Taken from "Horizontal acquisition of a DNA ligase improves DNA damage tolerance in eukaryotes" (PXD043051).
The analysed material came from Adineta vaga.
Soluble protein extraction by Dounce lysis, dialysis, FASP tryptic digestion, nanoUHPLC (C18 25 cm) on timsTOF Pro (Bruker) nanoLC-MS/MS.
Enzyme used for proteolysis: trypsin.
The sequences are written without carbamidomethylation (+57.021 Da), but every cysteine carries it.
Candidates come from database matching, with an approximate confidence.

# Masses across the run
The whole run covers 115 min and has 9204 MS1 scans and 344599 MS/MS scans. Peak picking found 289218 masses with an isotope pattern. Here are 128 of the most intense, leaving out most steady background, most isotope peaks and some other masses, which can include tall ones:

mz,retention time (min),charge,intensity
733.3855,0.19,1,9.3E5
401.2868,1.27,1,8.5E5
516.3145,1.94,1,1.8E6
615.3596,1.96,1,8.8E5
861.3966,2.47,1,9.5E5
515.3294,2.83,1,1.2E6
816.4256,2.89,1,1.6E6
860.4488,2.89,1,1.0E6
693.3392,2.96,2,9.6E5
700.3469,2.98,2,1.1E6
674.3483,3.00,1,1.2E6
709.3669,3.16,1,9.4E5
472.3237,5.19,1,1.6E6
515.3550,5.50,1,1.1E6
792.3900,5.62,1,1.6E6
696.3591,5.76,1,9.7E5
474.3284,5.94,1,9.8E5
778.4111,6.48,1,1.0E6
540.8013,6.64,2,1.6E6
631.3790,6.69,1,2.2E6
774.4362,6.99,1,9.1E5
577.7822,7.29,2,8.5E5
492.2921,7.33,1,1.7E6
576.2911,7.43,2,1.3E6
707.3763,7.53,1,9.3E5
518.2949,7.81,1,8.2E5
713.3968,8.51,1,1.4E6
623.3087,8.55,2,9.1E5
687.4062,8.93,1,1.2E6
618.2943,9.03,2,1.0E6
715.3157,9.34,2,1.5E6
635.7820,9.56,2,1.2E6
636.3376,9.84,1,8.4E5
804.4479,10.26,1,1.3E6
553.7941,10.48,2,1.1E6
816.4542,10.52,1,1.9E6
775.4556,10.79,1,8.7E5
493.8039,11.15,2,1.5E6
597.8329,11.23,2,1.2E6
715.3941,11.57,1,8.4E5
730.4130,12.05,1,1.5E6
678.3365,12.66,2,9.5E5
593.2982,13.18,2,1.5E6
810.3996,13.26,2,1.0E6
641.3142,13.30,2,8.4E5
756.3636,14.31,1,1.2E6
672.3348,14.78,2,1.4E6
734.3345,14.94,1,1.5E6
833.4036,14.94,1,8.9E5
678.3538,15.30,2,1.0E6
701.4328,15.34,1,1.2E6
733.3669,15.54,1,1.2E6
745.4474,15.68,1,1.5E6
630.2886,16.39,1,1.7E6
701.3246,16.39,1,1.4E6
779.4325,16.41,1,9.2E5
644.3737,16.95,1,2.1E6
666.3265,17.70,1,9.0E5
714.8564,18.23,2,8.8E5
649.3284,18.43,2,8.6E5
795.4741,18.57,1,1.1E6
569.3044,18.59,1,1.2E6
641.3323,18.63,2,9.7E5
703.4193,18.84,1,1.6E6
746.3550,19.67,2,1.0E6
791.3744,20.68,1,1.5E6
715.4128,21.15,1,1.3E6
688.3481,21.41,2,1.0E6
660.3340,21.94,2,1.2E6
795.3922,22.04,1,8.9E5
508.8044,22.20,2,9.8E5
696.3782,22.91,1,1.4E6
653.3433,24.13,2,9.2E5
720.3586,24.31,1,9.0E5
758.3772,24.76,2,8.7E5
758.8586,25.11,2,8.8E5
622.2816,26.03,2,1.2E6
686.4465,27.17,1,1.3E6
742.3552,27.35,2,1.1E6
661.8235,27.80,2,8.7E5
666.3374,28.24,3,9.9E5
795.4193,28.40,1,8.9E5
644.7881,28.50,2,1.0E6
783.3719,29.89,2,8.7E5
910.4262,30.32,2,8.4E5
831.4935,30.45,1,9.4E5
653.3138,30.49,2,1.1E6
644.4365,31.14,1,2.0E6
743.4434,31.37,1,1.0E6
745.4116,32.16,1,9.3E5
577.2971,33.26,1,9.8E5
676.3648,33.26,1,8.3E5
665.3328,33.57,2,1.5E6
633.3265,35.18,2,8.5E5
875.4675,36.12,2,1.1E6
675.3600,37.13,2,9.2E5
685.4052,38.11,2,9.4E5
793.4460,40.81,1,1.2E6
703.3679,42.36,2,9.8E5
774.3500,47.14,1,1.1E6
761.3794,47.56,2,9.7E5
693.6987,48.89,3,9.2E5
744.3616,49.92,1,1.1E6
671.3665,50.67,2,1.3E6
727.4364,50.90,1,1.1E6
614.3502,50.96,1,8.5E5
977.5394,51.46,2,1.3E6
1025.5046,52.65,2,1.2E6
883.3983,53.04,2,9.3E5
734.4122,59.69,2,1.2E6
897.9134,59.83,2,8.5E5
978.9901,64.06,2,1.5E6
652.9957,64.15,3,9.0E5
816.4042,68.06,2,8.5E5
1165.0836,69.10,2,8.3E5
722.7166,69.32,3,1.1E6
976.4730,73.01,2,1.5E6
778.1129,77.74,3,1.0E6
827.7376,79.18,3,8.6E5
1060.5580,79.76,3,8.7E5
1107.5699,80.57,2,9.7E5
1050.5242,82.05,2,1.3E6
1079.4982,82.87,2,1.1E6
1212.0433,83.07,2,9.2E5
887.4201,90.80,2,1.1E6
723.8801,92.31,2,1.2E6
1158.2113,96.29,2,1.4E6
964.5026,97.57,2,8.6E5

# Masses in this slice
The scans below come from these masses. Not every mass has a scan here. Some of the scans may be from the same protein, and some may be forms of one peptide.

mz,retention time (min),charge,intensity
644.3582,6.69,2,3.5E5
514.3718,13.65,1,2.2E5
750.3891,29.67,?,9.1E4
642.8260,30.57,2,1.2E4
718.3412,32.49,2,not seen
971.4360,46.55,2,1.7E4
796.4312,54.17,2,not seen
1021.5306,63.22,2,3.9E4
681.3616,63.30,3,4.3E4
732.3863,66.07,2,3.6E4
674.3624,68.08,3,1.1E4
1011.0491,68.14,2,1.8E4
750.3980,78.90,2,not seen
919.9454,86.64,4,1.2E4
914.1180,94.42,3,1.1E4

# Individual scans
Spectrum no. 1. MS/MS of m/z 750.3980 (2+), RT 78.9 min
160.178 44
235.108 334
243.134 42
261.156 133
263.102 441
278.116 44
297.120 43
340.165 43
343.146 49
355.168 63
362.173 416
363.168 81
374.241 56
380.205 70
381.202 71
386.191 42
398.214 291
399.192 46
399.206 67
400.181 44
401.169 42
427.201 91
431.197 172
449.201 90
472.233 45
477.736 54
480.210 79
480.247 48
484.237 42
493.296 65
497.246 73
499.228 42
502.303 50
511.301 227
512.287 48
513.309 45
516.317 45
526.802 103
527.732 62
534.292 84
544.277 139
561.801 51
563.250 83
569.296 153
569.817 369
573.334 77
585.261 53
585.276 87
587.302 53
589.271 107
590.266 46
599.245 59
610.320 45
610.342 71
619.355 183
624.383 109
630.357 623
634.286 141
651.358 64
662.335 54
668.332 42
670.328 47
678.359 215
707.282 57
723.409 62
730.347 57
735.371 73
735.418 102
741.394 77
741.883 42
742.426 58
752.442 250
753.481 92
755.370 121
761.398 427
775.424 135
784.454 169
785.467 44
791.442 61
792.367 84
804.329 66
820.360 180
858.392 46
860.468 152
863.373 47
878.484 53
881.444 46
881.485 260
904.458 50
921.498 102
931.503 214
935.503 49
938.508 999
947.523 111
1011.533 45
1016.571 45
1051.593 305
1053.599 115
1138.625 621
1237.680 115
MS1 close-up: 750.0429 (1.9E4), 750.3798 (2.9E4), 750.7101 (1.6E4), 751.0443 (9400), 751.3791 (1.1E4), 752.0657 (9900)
Candidates, best first:
1) DFVSLGEQILHGGK (prob. 0.99)
Source protein: a variant or close relative of Choline O-acetyltransferase (EDS130_LOCUS4821, A0A813SS02, Adineta ricciae)
Fragment annotation:
mz,ion
261.16,y3
398.21,y4
511.30,y5
624.38,y6
752.44,y7
881.49,y8
938.51,y9
1051.59,y10
1138.63,y11
569.82,y11++
1237.68,y12
619.36,y12++
263.10,b2
362.17,b3
449.20,b4
380.21,y4-H2O
735.42,y7-NH3
610.34,y12-H2O++
431.20,b4-H2O
544.28,b5-H2O
730.35,b7-H2O
858.39,b8-H2O
668.33,b13-H2O++
235.11,a2
741.39,parent-H2O++
741.88,parent-NH3++

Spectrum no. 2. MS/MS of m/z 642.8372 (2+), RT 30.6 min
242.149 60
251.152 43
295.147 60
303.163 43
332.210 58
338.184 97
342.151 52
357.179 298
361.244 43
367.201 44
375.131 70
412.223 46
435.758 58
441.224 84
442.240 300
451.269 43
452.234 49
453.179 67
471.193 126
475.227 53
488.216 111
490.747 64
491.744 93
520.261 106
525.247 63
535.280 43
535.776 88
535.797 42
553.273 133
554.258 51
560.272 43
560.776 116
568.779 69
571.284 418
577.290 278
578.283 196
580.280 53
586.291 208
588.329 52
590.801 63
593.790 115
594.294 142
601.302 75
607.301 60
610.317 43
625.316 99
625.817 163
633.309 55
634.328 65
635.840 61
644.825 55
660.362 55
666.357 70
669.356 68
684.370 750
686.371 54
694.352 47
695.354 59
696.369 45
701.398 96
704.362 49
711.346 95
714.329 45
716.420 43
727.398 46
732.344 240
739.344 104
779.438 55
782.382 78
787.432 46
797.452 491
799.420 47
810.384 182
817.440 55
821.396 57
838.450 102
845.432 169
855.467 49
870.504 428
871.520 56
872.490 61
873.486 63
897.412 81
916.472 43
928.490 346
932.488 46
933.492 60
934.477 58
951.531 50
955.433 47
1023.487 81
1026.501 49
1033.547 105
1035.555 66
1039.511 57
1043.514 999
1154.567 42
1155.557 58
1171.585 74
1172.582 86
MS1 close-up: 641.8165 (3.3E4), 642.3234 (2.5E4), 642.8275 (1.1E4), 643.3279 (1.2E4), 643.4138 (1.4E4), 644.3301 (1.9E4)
Candidates, best first:
1) LQDMLIEHASK (prob. 0.99)
Source protein: Choline O-acetyltransferase (EDS130_LOCUS4821, A0A813SS02, Adineta ricciae)
Fragment annotation:
mz,ion
442.24,y4
571.28,y5
684.37,y6
797.45,y7
928.49,y8
1043.51,y9
1171.59,y10
586.29,y10++
242.15,b2
357.18,b3
488.22,b4
601.30,b5
490.75,b8++
553.27,y5-H2O
554.26,y5-NH3
666.36,y6-H2O
779.44,y7-H2O
1026.50,y9-NH3
1154.57,y10-NH3
577.29,y10-H2O++
471.19,b4-NH3
696.37,b6-H2O
560.78,b10-H2O++
634.33,parent-NH3++
375.13,internal QDM
1172.58,y10 isotope

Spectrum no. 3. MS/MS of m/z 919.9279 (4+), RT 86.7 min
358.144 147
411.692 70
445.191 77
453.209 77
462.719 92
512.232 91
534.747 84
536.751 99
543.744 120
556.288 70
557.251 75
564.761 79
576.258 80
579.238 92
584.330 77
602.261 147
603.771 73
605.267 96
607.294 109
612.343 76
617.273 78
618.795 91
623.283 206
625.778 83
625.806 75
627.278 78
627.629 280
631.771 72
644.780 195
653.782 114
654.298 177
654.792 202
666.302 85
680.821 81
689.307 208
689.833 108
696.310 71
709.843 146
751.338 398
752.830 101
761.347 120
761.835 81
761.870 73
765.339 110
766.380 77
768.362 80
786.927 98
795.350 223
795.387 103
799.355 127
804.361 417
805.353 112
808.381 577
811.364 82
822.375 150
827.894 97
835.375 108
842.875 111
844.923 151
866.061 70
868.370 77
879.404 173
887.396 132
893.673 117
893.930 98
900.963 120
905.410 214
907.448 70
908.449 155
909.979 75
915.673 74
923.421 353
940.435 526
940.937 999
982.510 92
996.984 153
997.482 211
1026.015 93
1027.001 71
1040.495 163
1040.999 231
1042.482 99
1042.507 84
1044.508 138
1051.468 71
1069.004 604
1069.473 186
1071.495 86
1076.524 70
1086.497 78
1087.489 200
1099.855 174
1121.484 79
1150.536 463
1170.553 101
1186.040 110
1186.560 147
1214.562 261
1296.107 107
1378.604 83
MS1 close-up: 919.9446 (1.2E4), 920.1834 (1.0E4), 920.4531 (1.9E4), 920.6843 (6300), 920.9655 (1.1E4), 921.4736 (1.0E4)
Candidates, best first: not identified

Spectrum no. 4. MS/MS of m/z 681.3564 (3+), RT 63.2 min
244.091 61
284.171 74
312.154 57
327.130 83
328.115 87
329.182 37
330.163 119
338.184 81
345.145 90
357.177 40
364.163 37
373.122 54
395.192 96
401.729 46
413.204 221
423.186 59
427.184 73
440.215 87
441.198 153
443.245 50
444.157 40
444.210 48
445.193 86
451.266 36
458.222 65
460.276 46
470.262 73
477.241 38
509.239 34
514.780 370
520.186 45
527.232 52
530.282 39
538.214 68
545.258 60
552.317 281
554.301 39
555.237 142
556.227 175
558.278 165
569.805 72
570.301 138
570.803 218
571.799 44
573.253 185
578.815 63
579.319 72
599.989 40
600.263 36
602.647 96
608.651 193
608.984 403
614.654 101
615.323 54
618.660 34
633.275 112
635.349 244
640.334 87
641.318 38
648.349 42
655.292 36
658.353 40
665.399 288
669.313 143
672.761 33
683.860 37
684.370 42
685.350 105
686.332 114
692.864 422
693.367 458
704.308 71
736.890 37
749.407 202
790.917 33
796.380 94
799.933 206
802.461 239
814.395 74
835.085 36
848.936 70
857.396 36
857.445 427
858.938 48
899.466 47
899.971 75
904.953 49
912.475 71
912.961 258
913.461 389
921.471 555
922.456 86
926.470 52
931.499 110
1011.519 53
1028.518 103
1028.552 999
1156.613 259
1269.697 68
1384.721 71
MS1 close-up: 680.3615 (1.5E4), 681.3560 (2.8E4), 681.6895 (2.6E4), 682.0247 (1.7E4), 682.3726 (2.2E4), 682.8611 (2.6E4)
Candidates, best first:
1) TVQDTIDLQPEHITLYR (prob. 0.99)
Source protein: a variant or close relative of Radical SAM core domain-containing protein (OKA104_LOCUS827, A0A818GCA4, Adineta steineri)
Fragment annotation:
mz,ion
338.18,y2
451.27,y3
552.32,y4
665.40,y5
802.46,y6
401.73,y6++
931.50,y7
1028.55,y8
514.78,y8++
1156.61,y9
578.82,y9++
1269.70,y10
635.35,y10++
1384.72,y11
692.86,y11++
749.41,y12++
799.93,y13++
857.45,y14++
921.47,y15++
614.65,y15+++
329.18,b3
444.21,b4
545.26,b5
1011.52,y8-NH3
569.81,y9-H2O++
570.30,y9-NH3++
683.86,y11-H2O++
848.94,y14-NH3++
912.48,y15-H2O++
912.96,y15-NH3++
312.15,b3-NH3
427.18,b4-NH3
640.33,b6-H2O
641.32,b6-NH3
244.09,internal QD
330.16,internal DTI
357.18,internal DLQ
364.16,internal PEH
445.19,internal DTID
458.22,internal QDTI
470.26,internal IDLQ
579.32,y9++ isotope
693.37,y11++ isotope
913.46,y15-NH3++ isotope

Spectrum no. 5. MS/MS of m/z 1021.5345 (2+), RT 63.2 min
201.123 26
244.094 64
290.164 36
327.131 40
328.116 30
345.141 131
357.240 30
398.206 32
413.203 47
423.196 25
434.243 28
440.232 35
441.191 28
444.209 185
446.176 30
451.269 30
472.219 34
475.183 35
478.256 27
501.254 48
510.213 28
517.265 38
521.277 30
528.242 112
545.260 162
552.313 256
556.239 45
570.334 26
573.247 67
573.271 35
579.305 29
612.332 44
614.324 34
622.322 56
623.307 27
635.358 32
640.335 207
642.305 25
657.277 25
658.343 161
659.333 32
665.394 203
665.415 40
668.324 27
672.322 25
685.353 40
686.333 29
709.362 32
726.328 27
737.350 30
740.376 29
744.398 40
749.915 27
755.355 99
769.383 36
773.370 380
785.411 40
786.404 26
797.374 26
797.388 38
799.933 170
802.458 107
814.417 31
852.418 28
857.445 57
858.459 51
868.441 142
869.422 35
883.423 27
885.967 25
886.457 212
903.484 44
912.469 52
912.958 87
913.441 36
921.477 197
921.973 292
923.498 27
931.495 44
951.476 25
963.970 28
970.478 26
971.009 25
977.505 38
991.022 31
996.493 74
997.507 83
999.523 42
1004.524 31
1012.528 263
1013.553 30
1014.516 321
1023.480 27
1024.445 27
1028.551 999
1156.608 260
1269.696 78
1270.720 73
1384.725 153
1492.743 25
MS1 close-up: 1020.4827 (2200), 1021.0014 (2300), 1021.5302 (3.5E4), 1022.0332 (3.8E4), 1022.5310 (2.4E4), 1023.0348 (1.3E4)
The same neutral mass as scan 4, at another charge and at about the same time. Recurring here: that scan's y8, y9, y10, y10++, y11, y13++, y14++ and y15++.
Candidates, best first:
1) TVQDTIDLQPEHITLYR (prob. 0.99)
Source protein: a variant or close relative of Radical SAM core domain-containing protein (OKA104_LOCUS827, A0A818GCA4, Adineta steineri)
Fragment annotation:
mz,ion
451.27,y3
552.31,y4
665.39,y5
802.46,y6
931.50,y7
1028.55,y8
1156.61,y9
1269.70,y10
635.36,y10++
1384.73,y11
799.93,y13++
857.45,y14++
921.48,y15++
971.01,y16++
201.12,b2
444.21,b4
545.26,b5
658.34,b6
773.37,b7
886.46,b8
1014.52,b9
434.24,y3-NH3
912.47,y15-H2O++
912.96,y15-NH3++
640.34,b6-H2O
755.36,b7-H2O
868.44,b8-H2O
869.42,b8-NH3
996.49,b9-H2O
517.27,a5
858.46,a8
1012.53,parent-H2O++
244.09,internal QD
327.13,internal QDT-H2O
345.14,internal QDT
921.97,y15++ isotope

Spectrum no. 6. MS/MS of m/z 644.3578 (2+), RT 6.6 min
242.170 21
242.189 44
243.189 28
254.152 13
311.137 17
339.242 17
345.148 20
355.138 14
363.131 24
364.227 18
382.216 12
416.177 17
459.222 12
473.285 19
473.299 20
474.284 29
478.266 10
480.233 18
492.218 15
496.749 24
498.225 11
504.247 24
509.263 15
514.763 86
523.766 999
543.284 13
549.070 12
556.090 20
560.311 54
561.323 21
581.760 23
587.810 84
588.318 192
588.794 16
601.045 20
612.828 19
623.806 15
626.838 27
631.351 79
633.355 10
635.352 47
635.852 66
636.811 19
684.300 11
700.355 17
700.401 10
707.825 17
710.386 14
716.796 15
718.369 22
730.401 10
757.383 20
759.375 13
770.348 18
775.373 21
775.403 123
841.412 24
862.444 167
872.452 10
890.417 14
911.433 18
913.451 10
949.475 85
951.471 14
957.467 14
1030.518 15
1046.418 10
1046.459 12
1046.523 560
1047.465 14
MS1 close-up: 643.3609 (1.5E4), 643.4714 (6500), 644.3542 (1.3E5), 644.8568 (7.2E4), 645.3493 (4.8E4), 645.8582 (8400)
Candidates, best first: no reliable match
Part of the spectrum fits: LKPSSGSASGAVAR (2+, m/z 644.35): b3 339.24, y5 473.29, y7 631.35, y9 775.40, y10 862.44, b10 872.45, y11 949.48, y12 1046.52

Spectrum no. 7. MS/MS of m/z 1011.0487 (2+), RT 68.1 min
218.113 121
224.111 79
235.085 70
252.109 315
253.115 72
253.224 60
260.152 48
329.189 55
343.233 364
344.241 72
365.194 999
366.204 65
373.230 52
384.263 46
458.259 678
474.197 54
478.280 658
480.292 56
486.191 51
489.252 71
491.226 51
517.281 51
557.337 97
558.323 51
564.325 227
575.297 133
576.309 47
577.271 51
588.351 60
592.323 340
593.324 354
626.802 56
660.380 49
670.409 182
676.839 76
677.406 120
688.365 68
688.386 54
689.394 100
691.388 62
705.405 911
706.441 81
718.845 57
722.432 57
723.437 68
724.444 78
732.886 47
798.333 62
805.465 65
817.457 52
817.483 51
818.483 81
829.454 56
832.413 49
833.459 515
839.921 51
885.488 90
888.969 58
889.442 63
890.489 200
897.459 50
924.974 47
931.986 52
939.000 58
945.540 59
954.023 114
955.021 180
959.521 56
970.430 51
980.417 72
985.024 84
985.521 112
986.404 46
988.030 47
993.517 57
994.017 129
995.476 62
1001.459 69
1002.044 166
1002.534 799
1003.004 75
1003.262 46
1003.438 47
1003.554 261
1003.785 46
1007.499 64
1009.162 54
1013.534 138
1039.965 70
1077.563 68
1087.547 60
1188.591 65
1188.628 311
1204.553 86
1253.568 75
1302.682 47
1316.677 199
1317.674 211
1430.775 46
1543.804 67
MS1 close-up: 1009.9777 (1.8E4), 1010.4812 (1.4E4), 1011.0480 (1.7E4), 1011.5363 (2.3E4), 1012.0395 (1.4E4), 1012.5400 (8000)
Candidates, best first:
1) NHILNLQGGEQFLVDPVK (prob. 0.99)
Source protein: a variant or close relative of Radical SAM core domain-containing protein (OKA104_LOCUS827, A0A818GCA4, Adineta steineri)
Fragment annotation:
mz,ion
343.23,y3
458.26,y4
557.34,y5
670.41,y6
817.48,y7
945.54,y8
1188.63,y11
1316.68,y12
1543.80,y14
885.49,y16++
954.02,y17++
252.11,b2
365.19,b3
478.28,b4
592.32,b5
705.41,b6
833.46,b7
890.49,b8
732.89,b13++
839.92,b15++
235.09,b2-NH3
575.30,b5-NH3
688.39,b6-NH3
224.11,a2
564.33,a5
677.41,a6
805.47,a7
1002.04,parent-H2O++
1002.53,parent-NH3++
1317.67,y12 isotope

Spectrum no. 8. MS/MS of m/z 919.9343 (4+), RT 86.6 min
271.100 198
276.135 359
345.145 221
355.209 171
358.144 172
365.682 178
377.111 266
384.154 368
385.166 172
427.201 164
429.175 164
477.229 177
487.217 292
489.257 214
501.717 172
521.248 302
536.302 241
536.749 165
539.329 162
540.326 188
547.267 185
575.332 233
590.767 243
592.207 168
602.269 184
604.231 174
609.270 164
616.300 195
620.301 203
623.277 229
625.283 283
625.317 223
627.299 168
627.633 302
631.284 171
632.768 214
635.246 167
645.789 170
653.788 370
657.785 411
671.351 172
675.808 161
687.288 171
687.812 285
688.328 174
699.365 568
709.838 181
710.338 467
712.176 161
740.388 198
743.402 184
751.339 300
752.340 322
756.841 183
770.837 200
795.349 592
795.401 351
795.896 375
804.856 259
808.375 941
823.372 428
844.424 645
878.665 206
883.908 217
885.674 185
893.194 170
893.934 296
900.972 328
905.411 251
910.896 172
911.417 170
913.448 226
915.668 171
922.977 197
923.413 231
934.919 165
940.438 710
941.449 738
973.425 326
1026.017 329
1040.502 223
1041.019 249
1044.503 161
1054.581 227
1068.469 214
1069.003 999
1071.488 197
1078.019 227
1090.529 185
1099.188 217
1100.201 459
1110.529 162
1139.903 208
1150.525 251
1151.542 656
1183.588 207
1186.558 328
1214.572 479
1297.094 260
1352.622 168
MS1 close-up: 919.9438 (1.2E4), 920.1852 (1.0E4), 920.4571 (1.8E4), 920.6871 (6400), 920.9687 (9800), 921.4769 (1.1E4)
Candidates, best first: not identified

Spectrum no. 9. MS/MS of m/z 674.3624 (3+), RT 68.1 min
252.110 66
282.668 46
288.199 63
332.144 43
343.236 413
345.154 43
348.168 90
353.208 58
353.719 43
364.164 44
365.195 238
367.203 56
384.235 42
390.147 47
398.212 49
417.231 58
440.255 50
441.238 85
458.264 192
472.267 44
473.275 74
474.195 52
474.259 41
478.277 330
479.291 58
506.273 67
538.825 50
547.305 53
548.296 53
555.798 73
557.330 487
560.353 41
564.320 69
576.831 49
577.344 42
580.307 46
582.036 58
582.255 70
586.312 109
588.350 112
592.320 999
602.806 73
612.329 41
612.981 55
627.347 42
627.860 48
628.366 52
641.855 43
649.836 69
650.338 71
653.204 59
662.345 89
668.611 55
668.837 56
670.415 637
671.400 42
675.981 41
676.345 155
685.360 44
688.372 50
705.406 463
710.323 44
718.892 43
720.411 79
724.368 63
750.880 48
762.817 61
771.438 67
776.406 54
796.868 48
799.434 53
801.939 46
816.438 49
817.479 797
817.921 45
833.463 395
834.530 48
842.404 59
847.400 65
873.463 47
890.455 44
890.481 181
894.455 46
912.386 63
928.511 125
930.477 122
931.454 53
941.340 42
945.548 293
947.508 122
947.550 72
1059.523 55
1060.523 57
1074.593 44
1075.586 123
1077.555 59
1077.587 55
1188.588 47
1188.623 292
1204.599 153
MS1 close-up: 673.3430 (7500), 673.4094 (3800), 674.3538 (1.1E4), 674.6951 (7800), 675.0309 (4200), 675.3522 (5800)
The same neutral mass as scan 7, at another charge and at about the same time. Recurring here: scan 7's b8, y3, y4, y5, y6, y7, y8 and y11.
Candidates, best first:
1) NHILNLQGGEQFLVDPVK (prob. 0.99)
Source protein: a variant or close relative of Radical SAM core domain-containing protein (OKA104_LOCUS827, A0A818GCA4, Adineta steineri)
Fragment annotation:
mz,ion
343.24,y3
458.26,y4
557.33,y5
670.42,y6
817.48,y7
945.55,y8
473.28,y8++
1074.59,y9
1188.62,y11
252.11,b2
365.20,b3
478.28,b4
592.32,b5
705.41,b6
353.21,b6++
833.46,b7
417.23,b7++
890.48,b8
947.51,b9
474.26,b9++
1204.60,b11
602.81,b11++
676.35,b12++
440.26,y4-H2O
441.24,y4-NH3
928.51,y8-NH3
586.31,y11-NH3++
649.84,y12-H2O++
650.34,y12-NH3++
348.17,b3-NH3
688.37,b6-NH3
816.44,b7-NH3
873.46,b8-NH3
930.48,b9-NH3
1059.52,b10-NH3
724.37,b13-NH3++
1060.52,b10-NH3 isotope

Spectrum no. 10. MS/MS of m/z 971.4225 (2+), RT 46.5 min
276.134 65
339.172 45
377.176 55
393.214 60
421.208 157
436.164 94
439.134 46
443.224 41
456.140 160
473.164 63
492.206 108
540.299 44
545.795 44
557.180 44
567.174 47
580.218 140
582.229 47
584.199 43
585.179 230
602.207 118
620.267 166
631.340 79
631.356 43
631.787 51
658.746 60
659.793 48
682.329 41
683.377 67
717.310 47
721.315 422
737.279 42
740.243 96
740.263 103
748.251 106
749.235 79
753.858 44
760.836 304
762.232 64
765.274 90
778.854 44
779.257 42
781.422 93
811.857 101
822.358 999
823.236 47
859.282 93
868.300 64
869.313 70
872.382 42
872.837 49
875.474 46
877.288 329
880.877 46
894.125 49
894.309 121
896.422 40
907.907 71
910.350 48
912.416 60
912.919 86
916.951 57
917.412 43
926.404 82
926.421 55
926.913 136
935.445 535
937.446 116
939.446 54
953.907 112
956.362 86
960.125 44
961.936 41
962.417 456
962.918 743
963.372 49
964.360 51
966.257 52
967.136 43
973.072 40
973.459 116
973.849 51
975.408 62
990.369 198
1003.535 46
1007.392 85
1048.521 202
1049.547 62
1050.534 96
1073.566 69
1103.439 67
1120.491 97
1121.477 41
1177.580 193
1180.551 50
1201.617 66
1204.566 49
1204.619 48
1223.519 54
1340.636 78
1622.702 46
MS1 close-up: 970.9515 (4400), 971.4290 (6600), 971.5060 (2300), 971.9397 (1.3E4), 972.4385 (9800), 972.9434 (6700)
Candidates, best first:
1) QNDDEYELITTQDSDR (prob. 0.99)
Source protein: Uncharacterized protein (XAT740_LOCUS28171, A0A815CP98, Adineta ricciae)
Fragment annotation:
mz,ion
377.18,y3
492.21,y4
620.27,y5
721.32,y6
822.36,y7
935.45,y8
1048.52,y9
1177.58,y10
1340.64,y11
473.16,b4
602.21,b5
765.27,b6
894.31,b7
1007.39,b8
1120.49,b9
456.14,b4-NH3
584.20,b5-H2O
585.18,b5-NH3
748.25,b6-NH3
877.29,b7-NH3
990.37,b8-NH3
1103.44,b9-NH3
737.28,a6
962.42,parent-H2O++
962.92,parent-NH3++

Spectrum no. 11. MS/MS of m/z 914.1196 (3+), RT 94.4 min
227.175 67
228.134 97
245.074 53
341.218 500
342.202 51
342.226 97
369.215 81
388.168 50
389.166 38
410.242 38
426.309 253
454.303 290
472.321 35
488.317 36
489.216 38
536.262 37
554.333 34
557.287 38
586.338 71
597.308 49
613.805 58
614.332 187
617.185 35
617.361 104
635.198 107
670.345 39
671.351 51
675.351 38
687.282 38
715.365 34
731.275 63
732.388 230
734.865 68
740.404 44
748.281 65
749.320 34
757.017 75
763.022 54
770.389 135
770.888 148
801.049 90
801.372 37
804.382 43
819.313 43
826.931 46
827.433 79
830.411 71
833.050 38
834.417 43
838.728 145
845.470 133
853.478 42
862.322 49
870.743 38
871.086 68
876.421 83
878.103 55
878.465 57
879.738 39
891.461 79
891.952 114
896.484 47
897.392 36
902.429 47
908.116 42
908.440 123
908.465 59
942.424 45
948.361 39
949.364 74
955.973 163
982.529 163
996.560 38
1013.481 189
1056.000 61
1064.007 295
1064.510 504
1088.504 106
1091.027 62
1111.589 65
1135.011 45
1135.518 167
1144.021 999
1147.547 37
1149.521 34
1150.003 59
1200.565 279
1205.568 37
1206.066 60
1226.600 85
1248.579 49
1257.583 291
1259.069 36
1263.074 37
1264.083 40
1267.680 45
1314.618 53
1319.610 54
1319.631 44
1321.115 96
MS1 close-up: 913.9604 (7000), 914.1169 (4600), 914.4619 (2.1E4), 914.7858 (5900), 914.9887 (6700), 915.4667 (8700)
Candidates, best first:
1) ILNICTDEELAEIDEHIDSLIER (prob. 0.99)
Source protein: Serine/threonine-protein phosphatase (EDS130_LOCUS1947, A0A813NXK9, Adineta ricciae)
Fragment annotation:
mz,ion
617.36,y5
732.39,y6
845.47,y7
982.53,y8
1111.59,y9
1226.60,y10
613.81,y10++
670.35,y11++
734.87,y12++
770.39,y13++
826.93,y14++
891.46,y15++
955.97,y16++
1013.48,y17++
1064.01,y18++
1144.02,y19++
1200.57,y20++
1257.58,y21++
838.73,y21+++
876.42,y22+++
227.18,b2
341.22,b3
454.30,b4
614.33,b5
830.41,b7
1088.50,b9
715.37,y6-NH3
1135.01,y19-H2O++
1135.52,y19-NH3++
1248.58,y21-H2O++
597.31,b5-NH3
942.42,b8-NH3
426.31,a4
586.34,a5
908.12,parent-H2O+++
908.44,parent-NH3+++
228.13,internal LN
245.07,internal DE
489.22,internal NICT
770.89,y13++ isotope
827.43,y14++ isotope
1064.51,y18++ isotope

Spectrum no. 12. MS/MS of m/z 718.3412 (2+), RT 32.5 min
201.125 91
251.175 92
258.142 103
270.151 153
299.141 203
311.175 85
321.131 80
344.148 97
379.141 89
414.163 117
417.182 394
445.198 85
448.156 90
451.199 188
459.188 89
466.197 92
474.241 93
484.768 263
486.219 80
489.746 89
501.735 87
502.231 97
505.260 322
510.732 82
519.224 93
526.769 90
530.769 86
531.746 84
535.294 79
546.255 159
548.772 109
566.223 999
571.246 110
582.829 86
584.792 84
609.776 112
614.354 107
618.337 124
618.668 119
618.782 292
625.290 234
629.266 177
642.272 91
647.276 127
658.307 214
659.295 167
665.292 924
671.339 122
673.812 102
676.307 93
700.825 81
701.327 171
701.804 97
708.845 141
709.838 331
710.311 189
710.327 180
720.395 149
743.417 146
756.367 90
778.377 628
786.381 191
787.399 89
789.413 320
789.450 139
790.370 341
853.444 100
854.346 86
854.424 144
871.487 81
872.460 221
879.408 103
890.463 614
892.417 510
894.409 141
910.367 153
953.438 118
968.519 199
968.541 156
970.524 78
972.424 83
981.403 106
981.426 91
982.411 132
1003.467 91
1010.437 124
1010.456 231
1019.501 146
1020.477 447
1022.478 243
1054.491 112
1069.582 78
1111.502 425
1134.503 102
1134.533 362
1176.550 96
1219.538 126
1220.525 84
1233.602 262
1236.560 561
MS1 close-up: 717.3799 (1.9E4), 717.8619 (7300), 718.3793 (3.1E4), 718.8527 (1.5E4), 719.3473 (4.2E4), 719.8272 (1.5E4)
Candidates, best first:
1) AMVDETGNISAAEK (prob. 0.99)
Source protein: Choline O-acetyltransferase (EDS130_LOCUS4821, A0A813SS02, Adineta ricciae)
Fragment annotation:
mz,ion
505.26,y5
789.41,y8
890.46,y9
1019.50,y10
1134.53,y11
1233.60,y12
417.18,b4
647.28,b6
629.27,b6-H2O
344.15,internal VDE
445.20,internal VDET

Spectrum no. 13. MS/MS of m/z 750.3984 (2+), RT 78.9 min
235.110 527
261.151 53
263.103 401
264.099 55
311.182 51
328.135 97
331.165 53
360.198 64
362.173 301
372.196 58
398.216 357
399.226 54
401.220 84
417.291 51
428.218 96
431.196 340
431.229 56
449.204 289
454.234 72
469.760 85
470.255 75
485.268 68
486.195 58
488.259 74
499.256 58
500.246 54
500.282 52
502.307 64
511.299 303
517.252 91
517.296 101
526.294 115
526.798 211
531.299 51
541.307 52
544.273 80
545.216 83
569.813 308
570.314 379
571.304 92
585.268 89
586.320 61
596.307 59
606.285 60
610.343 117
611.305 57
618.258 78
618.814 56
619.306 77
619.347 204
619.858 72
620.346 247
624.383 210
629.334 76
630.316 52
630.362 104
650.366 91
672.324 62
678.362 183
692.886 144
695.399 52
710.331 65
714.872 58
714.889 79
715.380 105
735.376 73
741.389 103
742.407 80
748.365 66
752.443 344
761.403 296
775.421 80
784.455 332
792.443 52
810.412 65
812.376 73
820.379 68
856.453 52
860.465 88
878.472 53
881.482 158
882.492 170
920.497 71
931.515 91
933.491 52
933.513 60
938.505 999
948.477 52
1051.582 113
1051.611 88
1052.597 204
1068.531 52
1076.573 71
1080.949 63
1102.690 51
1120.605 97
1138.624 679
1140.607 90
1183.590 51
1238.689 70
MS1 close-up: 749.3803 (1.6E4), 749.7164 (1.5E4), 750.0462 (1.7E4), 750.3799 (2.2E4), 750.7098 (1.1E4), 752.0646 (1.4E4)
The same precursor as scan 1 and at about the same time. Recurring here: that scan's y6, y7, y8, y9, y10, y11, y11++ and y12++.
Candidates, best first:
1) DFVSLGEQILHGGK (prob. 0.99)
Source protein: a variant or close relative of Choline O-acetyltransferase (EDS130_LOCUS4821, A0A813SS02, Adineta ricciae)
Fragment annotation:
mz,ion
261.15,y3
398.22,y4
511.30,y5
624.38,y6
752.44,y7
881.48,y8
938.51,y9
469.76,y9++
1051.58,y10
526.29,y10++
1138.62,y11
569.81,y11++
619.35,y12++
692.89,y13++
263.10,b2
362.17,b3
449.20,b4
619.31,b6
748.37,b7
920.50,y9-H2O
517.30,y10-H2O++
1120.61,y11-H2O
610.34,y12-H2O++
431.20,b4-H2O
544.27,b5-H2O
611.31,b11-H2O++
235.11,a2
741.39,parent-H2O++
428.22,internal LGEQ
570.31,y11++ isotope
882.49,y8 isotope

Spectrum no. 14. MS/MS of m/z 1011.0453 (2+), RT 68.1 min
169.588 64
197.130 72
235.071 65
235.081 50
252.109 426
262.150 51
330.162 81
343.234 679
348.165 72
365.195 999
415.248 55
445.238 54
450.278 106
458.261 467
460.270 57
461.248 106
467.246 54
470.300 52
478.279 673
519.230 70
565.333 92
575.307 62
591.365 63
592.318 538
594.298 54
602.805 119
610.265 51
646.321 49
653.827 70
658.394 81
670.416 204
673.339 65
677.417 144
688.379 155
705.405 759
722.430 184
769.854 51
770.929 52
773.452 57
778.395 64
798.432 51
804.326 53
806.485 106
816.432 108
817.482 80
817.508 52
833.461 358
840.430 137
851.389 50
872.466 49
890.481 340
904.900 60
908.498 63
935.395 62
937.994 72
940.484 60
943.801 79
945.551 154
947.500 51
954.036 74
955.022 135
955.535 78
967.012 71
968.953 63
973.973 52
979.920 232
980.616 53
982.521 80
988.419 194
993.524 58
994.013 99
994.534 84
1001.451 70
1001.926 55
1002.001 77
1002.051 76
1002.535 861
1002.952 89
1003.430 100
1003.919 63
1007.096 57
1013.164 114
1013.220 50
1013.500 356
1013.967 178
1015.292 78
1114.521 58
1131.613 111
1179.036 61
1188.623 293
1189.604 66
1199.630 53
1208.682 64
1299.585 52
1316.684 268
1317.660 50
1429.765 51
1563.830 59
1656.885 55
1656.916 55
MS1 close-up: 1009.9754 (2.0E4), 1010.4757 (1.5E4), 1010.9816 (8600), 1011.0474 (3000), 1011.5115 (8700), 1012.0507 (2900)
The same precursor as scan 7 and at about the same time. Recurring here: that scan's y3, y4, y6, y7, y8, y11, y12 and y17++.
Candidates, best first:
1) NHILNLQGGEQFLVDPVK (prob. 0.99)
Source protein: a variant or close relative of Radical SAM core domain-containing protein (OKA104_LOCUS827, A0A818GCA4, Adineta steineri)
Fragment annotation:
mz,ion
343.23,y3
458.26,y4
670.42,y6
817.48,y7
945.55,y8
1131.61,y10
1188.62,y11
1316.68,y12
1429.77,y13
1656.89,y15
954.04,y17++
252.11,b2
365.20,b3
478.28,b4
592.32,b5
705.41,b6
833.46,b7
890.48,b8
947.50,b9
602.81,b11++
1563.83,b14
937.99,b17++
235.08,b2-NH3
348.17,b3-NH3
460.27,b4-H2O
461.25,b4-NH3
688.38,b6-NH3
816.43,b7-NH3
872.47,b8-H2O
594.30,b11-NH3++
1002.05,parent-H2O++
1002.54,parent-NH3++
197.13,internal PV

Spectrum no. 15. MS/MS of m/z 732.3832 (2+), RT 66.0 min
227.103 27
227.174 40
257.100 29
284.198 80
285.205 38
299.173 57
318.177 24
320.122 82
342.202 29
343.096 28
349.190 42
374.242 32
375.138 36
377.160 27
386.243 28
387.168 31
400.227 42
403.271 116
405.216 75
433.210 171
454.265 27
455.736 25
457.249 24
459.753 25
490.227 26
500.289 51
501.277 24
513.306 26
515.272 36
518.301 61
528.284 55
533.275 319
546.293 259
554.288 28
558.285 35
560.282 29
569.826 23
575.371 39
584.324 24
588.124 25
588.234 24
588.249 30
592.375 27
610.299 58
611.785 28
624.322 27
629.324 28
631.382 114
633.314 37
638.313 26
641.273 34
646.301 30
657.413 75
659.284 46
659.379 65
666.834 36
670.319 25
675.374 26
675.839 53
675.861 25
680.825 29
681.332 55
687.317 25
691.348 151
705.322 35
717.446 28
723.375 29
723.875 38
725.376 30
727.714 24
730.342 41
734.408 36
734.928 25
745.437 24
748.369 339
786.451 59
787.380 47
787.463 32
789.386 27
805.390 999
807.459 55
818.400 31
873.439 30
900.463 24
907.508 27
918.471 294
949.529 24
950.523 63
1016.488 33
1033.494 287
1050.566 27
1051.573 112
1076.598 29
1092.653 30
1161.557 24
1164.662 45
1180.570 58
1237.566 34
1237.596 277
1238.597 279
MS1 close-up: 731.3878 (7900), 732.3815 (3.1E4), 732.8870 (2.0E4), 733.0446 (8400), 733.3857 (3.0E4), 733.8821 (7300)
Candidates, best first:
1) LIGFDIGGGTPSMAK (prob. 0.99)
Source protein: Radical SAM core domain-containing protein (OKA104_LOCUS827, A0A818GCA4, Adineta steineri)
Fragment annotation:
mz,ion
349.19,y3
533.28,y5
691.35,y7
748.37,y8
805.39,y9
918.47,y10
1033.49,y11
1180.57,y12
1237.60,y13
675.84,y14++
227.17,b2
284.20,b3
546.29,b5
659.38,b6
515.27,y5-H2O
787.38,y9-H2O
900.46,y10-H2O
1016.49,y11-NH3
610.30,y13-H2O++
666.83,y14-H2O++
528.28,b5-H2O
518.30,a5
631.38,a6
723.38,parent-H2O++
723.88,parent-NH3++
320.12,internal GFD
387.17,internal PSMA
433.21,internal IGFD
1238.60,y13 isotope

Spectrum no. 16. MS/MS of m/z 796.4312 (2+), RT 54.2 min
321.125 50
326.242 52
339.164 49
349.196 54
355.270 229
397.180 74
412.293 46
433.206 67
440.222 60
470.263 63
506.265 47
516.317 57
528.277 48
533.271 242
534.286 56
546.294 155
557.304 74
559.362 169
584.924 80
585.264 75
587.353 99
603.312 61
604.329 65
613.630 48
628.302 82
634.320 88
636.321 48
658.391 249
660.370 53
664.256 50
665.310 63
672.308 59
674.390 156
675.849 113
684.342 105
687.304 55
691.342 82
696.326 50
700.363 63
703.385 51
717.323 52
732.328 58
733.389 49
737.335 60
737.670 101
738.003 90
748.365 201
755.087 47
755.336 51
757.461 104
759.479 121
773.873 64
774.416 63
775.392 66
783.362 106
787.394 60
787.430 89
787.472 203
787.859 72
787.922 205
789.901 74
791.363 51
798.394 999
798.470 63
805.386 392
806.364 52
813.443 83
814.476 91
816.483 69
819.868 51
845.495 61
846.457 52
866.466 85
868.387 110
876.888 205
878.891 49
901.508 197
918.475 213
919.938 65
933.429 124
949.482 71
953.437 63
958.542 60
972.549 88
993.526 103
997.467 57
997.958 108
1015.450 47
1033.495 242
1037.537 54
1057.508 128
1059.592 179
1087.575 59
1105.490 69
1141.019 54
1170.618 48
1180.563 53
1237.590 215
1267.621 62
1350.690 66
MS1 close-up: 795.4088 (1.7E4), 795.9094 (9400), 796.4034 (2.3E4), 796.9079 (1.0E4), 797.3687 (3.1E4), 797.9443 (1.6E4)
Against scan 15, the neutral mass is about 128.10 Da heavier. The peaks in common include that scan's y7, y8, y9, y10, y11, y12, y13 and y14++. Shifted by that mass: that scan's b2 to 355.27 (b3 here), b3 to 412.29 (b4 here), b5 to 674.39 (b6 here), b6 to 787.47 (b7 here).
Candidates, best first:
1) KLIGFDIGGGTPSMAK (prob. 0.99)
Source protein: Radical SAM core domain-containing protein (OKA104_LOCUS827, A0A818GCA4, Adineta steineri)
Fragment annotation:
mz,ion
349.20,y3
533.27,y5
634.32,y6
691.34,y7
748.37,y8
805.39,y9
918.48,y10
1033.50,y11
1180.56,y12
1237.59,y13
1350.69,y14
675.85,y14++
355.27,b3
412.29,b4
559.36,b5
674.39,b6
787.47,b7
901.51,b9
958.54,b10
1059.59,b11
759.48,a7
787.43,parent-H2O++
787.92,parent-NH3++
433.21,internal IGFD

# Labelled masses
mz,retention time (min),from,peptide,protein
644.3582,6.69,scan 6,no label,-
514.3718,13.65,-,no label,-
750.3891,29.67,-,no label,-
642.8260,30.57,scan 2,LQDMLIEHASK,Choline O-acetyltransferase (A0A813SS02)
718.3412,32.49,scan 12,AMVDETGNISAAEK,Choline O-acetyltransferase (A0A813SS02)
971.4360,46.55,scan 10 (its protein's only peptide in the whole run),QNDDEYELITTQDSDR,Uncharacterized protein (A0A815CP98) (rests on one peptide)
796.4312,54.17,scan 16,KLIGFDIGGGTPSMAK,Radical SAM core domain-containing protein (A0A818GCA4)
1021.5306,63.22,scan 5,TVQDTIDLQPEHITLYR,a variant or close relative of Radical SAM core domain-containing protein (A0A818GCA4)
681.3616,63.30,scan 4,TVQDTIDLQPEHITLYR,a variant or close relative of Radical SAM core domain-containing protein (A0A818GCA4)
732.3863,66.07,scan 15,LIGFDIGGGTPSMAK,Radical SAM core domain-containing protein (A0A818GCA4)
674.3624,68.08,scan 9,NHILNLQGGEQFLVDPVK,a variant or close relative of Radical SAM core domain-containing protein (A0A818GCA4)
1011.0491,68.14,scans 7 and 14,NHILNLQGGEQFLVDPVK,a variant or close relative of Radical SAM core domain-containing protein (A0A818GCA4)
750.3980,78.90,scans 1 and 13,DFVSLGEQILHGGK,a variant or close relative of Choline O-acetyltransferase (A0A813SS02)
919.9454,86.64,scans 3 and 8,no label,-
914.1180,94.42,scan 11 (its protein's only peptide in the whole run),ILNICTDEELAEIDEHIDSLIER,Serine/threonine-protein phosphatase (A0A813NXK9) (rests on one peptide)

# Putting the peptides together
- Scans 1, 2, 12 and 13: 3 peptides of Choline O-acetyltransferase (EDS130_LOCUS4821, A0A813SS02, Adineta ricciae) or of its close relatives.
- Scans 4, 5, 7, 9, 14, 15 and 16: 4 peptides of Radical SAM core domain-containing protein (OKA104_LOCUS827, A0A818GCA4, Adineta steineri) or of its close relatives.